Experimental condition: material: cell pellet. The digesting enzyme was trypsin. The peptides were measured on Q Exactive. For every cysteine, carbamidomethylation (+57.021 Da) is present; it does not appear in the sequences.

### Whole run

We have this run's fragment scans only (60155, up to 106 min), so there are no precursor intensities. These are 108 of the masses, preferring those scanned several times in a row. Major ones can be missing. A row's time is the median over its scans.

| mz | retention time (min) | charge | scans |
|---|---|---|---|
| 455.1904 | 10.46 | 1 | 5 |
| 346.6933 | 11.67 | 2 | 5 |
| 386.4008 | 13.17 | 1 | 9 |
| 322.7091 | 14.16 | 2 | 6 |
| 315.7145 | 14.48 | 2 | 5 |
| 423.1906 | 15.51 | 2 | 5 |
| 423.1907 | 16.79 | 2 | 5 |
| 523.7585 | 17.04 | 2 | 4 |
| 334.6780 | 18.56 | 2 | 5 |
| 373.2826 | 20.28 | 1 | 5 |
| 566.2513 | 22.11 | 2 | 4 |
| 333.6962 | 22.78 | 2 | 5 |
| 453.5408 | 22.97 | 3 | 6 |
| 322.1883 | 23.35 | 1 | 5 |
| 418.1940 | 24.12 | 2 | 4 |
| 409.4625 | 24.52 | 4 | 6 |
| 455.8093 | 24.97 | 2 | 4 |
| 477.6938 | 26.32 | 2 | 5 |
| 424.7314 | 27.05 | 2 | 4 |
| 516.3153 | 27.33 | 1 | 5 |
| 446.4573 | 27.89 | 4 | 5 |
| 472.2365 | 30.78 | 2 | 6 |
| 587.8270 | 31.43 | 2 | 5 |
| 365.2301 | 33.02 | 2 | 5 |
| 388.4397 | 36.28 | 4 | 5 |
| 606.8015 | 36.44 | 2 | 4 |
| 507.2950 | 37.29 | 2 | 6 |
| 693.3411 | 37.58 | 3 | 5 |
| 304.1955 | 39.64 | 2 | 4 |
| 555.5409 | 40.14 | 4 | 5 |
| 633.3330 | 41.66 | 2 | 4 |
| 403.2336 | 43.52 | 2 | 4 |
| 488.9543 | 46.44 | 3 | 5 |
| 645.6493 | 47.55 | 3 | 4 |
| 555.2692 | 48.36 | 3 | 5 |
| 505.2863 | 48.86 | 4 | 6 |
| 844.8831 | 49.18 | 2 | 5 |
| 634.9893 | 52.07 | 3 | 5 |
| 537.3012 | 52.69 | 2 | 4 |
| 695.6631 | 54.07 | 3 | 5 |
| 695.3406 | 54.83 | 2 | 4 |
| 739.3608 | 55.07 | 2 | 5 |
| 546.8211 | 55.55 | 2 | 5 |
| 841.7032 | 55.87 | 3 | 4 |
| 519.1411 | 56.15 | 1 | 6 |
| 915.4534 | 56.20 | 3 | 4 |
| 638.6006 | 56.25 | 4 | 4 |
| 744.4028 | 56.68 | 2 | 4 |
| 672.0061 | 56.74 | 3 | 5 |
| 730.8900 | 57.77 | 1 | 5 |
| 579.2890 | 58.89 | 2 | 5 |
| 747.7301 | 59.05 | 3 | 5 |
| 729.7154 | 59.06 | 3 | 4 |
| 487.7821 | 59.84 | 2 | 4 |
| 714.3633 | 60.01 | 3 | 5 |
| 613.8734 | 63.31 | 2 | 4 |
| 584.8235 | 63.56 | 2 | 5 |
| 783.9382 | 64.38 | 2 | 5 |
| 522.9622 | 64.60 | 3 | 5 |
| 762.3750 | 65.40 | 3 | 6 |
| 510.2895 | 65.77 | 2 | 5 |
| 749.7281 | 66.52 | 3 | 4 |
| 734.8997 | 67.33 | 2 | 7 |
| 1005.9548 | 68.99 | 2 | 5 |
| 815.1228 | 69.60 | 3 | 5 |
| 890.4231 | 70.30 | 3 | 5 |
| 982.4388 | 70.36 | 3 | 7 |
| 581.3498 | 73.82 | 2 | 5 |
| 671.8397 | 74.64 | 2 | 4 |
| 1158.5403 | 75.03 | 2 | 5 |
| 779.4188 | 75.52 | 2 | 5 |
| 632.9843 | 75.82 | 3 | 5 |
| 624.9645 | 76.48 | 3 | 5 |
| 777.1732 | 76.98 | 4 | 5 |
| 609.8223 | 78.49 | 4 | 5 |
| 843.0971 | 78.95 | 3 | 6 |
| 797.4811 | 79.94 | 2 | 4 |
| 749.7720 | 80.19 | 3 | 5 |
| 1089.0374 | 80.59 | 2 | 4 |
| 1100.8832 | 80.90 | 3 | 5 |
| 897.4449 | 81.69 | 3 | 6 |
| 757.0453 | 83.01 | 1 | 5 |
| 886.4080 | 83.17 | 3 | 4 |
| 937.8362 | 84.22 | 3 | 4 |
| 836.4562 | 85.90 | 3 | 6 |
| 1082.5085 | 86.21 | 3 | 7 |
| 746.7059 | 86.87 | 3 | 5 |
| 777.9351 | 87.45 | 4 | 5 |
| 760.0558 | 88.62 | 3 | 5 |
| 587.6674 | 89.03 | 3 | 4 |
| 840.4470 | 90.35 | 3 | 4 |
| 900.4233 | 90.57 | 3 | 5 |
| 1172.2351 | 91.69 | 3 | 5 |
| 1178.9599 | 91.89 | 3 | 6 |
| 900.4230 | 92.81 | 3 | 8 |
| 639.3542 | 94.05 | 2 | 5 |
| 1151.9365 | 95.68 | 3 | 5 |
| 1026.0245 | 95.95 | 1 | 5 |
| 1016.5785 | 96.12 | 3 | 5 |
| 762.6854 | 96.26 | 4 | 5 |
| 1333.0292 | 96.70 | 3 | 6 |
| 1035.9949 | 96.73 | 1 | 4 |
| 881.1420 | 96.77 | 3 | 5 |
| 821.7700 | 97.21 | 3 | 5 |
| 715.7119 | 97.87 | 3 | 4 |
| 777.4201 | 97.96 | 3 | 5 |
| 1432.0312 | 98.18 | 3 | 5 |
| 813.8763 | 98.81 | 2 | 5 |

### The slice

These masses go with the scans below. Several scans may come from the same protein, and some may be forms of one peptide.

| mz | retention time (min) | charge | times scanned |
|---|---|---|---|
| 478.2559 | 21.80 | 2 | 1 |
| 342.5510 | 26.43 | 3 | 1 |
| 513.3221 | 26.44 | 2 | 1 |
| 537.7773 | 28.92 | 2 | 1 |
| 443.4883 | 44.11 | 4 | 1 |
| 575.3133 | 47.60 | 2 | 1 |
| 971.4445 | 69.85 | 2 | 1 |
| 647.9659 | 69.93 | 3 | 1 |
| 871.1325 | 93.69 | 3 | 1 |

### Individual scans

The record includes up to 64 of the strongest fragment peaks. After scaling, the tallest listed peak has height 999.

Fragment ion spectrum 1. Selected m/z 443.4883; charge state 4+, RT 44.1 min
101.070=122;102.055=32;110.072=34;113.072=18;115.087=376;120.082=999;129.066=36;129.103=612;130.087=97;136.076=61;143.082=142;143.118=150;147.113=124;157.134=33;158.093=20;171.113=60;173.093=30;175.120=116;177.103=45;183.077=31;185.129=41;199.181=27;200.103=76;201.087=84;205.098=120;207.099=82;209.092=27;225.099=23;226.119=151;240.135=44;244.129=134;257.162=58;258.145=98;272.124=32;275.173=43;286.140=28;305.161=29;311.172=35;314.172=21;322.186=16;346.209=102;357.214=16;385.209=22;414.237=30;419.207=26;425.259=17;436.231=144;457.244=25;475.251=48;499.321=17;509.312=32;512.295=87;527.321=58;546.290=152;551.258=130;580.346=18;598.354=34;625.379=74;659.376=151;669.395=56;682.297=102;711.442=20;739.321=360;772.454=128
Peptide: GASKGEGLGNQFLSHIR, probability 90%
Interpreted peaks: 175.120: y1, 425.259: y3, 512.295: y4, 625.379: y5, 772.454: y6, 129.066: b2, 158.093: y1-NH3, 101.070: a2, 102.055: immonium E, 110.072: immonium H, 120.082: immonium F
Apparently also in the isolation window: AAGLDKIIAEAQK (3+, m/z 443.26): 143.082: b2, 147.113: y1, 200.103: b3, 275.173: y2, 346.209: y3, 475.251: y4, 546.290: y5, 659.376: y6, 669.395: b7

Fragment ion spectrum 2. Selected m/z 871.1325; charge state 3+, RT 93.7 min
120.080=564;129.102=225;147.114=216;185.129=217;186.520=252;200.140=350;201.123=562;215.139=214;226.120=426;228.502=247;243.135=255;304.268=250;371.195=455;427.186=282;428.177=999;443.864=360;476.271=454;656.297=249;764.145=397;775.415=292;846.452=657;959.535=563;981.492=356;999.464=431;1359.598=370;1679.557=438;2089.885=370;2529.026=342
Peptide: IDPQSDIETINIELALADLASLEK, probability 90%
Interpreted peaks: 147.114: y1, 476.271: y4, 775.415: y7, 846.452: y8, 959.535: y9, 656.297: b6, 999.464: b9, 129.102: y1-H2O, 201.123: a2, 371.195: int(ALAD), 428.177: int(DPQS)

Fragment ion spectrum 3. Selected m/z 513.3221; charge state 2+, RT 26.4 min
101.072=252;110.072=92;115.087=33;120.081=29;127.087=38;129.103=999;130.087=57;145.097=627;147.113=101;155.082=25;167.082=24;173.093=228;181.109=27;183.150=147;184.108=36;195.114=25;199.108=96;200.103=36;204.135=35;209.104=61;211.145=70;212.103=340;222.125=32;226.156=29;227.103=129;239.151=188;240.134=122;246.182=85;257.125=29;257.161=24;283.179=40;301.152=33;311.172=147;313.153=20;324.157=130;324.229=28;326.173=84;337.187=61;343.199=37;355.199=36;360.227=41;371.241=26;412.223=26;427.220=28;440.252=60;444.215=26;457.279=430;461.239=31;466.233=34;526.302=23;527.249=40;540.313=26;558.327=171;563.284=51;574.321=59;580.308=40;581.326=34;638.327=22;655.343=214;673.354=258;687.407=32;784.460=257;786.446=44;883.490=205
Peptide: IKPLLQEGK, probability 90%
Interpreted peaks: 147.113: y1, 204.135: y2, 461.239: y4, 574.321: y5, 687.407: y6, 784.460: y7, 129.103: y1-H2O, 130.087: y1-NH3, 444.215: y4-NH3, 101.072: immonium Q
Apparently also in the isolation window: TAQKPEPIDTPNVK (3+, m/z 513.28): 173.093: b2, 246.182: y2, 301.152: b3, 360.227: y3, 457.279: y4, 526.302: b5, 558.327: y5, 655.343: b6, 673.354: y6, 883.490: y8

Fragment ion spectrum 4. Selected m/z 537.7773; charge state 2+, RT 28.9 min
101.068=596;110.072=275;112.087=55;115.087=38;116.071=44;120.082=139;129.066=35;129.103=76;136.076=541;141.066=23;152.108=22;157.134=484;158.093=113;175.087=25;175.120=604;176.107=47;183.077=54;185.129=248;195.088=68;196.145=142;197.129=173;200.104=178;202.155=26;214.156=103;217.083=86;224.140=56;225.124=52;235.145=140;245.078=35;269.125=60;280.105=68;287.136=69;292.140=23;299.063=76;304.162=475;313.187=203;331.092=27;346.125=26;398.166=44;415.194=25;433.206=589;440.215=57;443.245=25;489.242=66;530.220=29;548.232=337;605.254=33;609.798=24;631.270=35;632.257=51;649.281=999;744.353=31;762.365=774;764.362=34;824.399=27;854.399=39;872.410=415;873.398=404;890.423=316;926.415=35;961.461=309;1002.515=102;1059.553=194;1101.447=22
Peptide: LAQLTDEER, probability 99%
Interpreted peaks: 175.120: y1, 304.162: y2, 433.206: y3, 548.232: y4, 649.281: y5, 762.365: y6, 890.423: y7, 961.461: y8, 185.129: b2, 313.187: b3, 158.093: y1-NH3, 287.136: y2-NH3, 415.194: y3-H2O, 530.220: y4-H2O, 631.270: y5-H2O, 632.257: y5-NH3, 744.353: y6-H2O, 872.410: y7-H2O, 873.398: y7-NH3, 157.134: a2, 200.104: int(AQ), 217.083: int(TD), 245.078: int(DE), 346.125: int(TDE), 112.087: immonium R-NH3

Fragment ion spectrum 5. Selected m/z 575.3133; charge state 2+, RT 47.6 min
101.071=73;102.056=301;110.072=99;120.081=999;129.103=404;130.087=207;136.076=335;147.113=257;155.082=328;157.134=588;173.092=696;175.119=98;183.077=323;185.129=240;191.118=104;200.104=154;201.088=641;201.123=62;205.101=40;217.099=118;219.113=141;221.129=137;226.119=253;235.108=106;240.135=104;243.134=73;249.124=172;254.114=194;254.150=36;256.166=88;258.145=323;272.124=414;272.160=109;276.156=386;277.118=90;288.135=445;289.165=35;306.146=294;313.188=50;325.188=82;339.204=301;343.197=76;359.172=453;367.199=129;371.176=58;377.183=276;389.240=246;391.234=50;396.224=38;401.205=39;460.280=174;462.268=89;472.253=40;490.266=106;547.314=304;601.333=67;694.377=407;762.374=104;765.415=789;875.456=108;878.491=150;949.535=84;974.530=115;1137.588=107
Peptide: EAAIAFSAIEK, probability 99%
Interpreted peaks: 147.113: y1, 276.156: y2, 389.240: y3, 460.280: y4, 547.314: y5, 694.377: y6, 765.415: y7, 878.491: y8, 949.535: y9, 201.088: b2, 272.124: b3, 129.103: y1-H2O, 130.087: y1-NH3, 258.145: y2-H2O, 183.077: b2-H2O, 254.114: b3-H2O, 367.199: b4-H2O, 102.056: a1, 173.092: a2, 157.134: int(AI-CO), 185.129: int(AI), 191.118: int(AF-CO), 217.099: int(FS-H2O), 219.113: int(AF), 235.108: int(FS), 243.134: int(IE), 254.150: int(SAI-H2O), 256.166: int(AAI), 272.160: int(SAI), 288.135: int(AFS-H2O), 306.146: int(AFS), 377.183: int(AFSA), 401.205: int(SAIE), 120.081: immonium F
Apparently also in the isolation window: FEAQIYVLSKEEGGR (3+, m/z 575.97): 175.119: y1, 277.118: b2, 762.374: y7, 875.456: y8, 974.530: y9, 1137.588: y10

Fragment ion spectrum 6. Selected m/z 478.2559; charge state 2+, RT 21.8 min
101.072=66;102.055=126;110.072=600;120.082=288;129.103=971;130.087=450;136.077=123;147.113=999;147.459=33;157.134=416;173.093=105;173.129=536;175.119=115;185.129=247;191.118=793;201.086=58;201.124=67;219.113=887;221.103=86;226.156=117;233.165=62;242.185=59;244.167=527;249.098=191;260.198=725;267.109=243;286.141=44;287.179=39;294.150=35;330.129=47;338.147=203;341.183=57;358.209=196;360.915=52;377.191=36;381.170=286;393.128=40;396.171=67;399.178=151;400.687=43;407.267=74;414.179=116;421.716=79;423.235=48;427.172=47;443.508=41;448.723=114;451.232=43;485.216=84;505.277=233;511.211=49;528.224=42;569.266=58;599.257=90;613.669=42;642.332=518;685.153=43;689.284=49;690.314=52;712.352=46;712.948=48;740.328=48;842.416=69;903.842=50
Peptide: LAEHFNPK, probability 99%
Interpreted peaks: 147.113: y1, 244.167: y2, 358.209: y3, 505.277: y4, 642.332: y5, 842.416: y7, 421.716: y7++, 185.129: b2, 451.232: b4, 129.103: y1-H2O, 130.087: y1-NH3, 226.156: y2-H2O, 341.183: y3-NH3, 377.191: y6-H2O++, 157.134: a2, 423.235: a4, 338.147: int(AEH), 399.178: int(HFN), 414.179: int(EHF), 485.216: int(AEHF), 528.224: int(EHFN), 102.055: immonium E, 110.072: immonium H, 120.082: immonium F

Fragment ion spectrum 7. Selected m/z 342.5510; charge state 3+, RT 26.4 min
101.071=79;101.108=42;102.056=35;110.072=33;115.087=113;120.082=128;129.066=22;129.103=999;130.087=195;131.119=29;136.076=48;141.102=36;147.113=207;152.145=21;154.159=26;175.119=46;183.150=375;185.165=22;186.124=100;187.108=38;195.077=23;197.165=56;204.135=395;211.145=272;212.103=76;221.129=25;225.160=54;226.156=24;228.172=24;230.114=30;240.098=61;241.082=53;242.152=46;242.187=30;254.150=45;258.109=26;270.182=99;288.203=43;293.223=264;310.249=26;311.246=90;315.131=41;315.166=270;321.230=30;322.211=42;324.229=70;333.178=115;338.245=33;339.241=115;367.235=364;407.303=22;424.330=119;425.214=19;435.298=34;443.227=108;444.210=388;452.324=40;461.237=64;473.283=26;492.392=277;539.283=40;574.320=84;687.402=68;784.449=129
The same neutral mass as scan 3, at another charge and at about the same time. Shared peaks include that scan's y1, y2, y4, y5 and y6.
Peptide: IKPLLQEGK, probability 99%
Interpreted peaks: 147.113: y1, 204.135: y2, 333.178: y3, 461.237: y4, 574.320: y5, 687.402: y6, 242.187: b2, 339.241: b3, 452.324: b4, 129.103: y1-H2O, 130.087: y1-NH3, 186.124: y2-H2O, 187.108: y2-NH3, 315.166: y3-H2O, 443.227: y4-H2O, 444.210: y4-NH3, 225.160: b2-NH3, 321.230: b3-H2O, 322.211: b3-NH3, 435.298: b4-NH3, 311.246: a3, 424.330: a4, 315.131: int(QEG), 324.229: int(PLL), 101.071: immonium Q, 101.108: immonium K, 102.056: immonium E

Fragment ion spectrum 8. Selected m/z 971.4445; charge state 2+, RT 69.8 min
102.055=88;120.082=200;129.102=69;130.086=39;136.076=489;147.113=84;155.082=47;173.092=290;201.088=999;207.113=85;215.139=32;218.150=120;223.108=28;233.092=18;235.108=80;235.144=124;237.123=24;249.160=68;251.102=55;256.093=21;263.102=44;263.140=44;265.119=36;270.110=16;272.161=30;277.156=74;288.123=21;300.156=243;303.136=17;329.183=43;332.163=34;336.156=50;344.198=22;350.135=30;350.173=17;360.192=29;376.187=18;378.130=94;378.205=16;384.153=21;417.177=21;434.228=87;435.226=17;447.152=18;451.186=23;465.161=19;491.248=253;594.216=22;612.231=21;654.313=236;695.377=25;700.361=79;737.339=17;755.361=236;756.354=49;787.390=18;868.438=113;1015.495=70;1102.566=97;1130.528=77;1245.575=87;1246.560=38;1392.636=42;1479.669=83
Peptide: AEVYSFDDFLTYGSEAK, probability 99%
Interpreted peaks: 147.113: y1, 218.150: y2, 434.228: y4, 491.248: y5, 654.313: y6, 755.361: y7, 868.438: y8, 1130.528: y10, 1245.575: y11, 1392.636: y12, 1479.669: y13, 201.088: b2, 300.156: b3, 129.102: y1-H2O, 130.086: y1-NH3, 329.183: y3-H2O, 173.092: a2, 272.161: a3, 207.113: int(SF-CO), 215.139: int(LT), 223.108: int(YS-CO), 233.092: int(YS-H2O), 235.108: int(SF), 235.144: int(VY-CO), 237.123: int(TY-CO), 251.102: int(YS), 263.102: int(FD), 263.140: int(VY), 265.119: int(TY), 332.163: int(VYS-H2O), 350.135: int(SFD), 350.173: int(VYS), 360.192: int(LTY-H2O), 376.187: int(DFL), 378.130: int(FDD), 378.205: int(LTY), 435.226: int(LTYG), 465.161: int(SFDD), 102.055: immonium E, 120.082: immonium F, 136.076: immonium Y

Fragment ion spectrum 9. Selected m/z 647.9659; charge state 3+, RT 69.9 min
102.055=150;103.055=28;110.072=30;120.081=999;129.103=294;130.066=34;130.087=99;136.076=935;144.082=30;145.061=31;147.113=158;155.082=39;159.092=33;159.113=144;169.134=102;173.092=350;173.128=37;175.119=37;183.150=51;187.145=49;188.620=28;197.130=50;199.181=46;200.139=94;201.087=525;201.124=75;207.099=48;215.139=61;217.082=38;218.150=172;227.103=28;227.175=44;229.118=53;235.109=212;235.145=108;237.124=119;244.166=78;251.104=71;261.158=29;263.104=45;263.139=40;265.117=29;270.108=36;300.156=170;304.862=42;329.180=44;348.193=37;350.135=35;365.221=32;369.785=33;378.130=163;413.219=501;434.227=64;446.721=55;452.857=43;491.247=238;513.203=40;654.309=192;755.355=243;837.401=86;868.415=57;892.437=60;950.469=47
Same neutral mass as scan 8, in a different charge state and at about the same time. Recurring here: that scan's b2, b3, y1, y2, y4, y5, y6 and y7.
Peptide: AEVYSFDDFLTYGSEAK, probability 99%
Interpreted peaks: 147.113: y1, 218.150: y2, 434.227: y4, 491.247: y5, 654.309: y6, 755.355: y7, 201.087: b2, 300.156: b3, 129.103: y1-H2O, 130.087: y1-NH3, 200.139: y2-H2O, 201.124: y2-NH3, 329.180: y3-H2O, 237.124: y5-H2O++, 173.092: a2, 145.061: int(GS), 187.145: int(LT-CO), 197.130: int(LT-H2O), 215.139: int(LT), 217.082: int(SE), 229.118: int(EV), 235.109: int(SF), 235.145: int(VY-CO), 251.104: int(YS), 261.158: int(FL), 263.104: int(FD), 263.139: int(VY), 265.117: int(TY), 350.135: int(SFD), 378.130: int(FDD), 513.203: int(YSFD), 102.055: immonium E, 120.081: immonium F, 136.076: immonium Y

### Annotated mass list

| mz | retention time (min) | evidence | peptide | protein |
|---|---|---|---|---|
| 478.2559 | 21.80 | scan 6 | LAEHFNPK | ychF |
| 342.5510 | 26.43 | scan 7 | IKPLLQEGK | ychF |
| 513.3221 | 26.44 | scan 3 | IKPLLQEGK | ychF |
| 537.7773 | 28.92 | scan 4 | LAQLTDEER | ychF |
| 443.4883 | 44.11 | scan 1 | GASKGEGLGNQFLSHIR | ychF |
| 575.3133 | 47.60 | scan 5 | EAAIAFSAIEK | ychF |
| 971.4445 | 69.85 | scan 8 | AEVYSFDDFLTYGSEAK | ychF |
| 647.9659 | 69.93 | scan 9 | AEVYSFDDFLTYGSEAK | ychF |
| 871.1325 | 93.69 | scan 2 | IDPQSDIETINIELALADLASLEK | ychF |

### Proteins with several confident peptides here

- Scans 1, 2, 3, 4, 5, 6, 7, 8 and 9: 7 peptides of Ribosome-binding ATPase YchF (ychF, A0A7H8VQD1, Treponema phagedenis). These scans cover residues 54-61, 79-95, 119-142, 160-179, 183-191 and 324-340 of its 368 residues.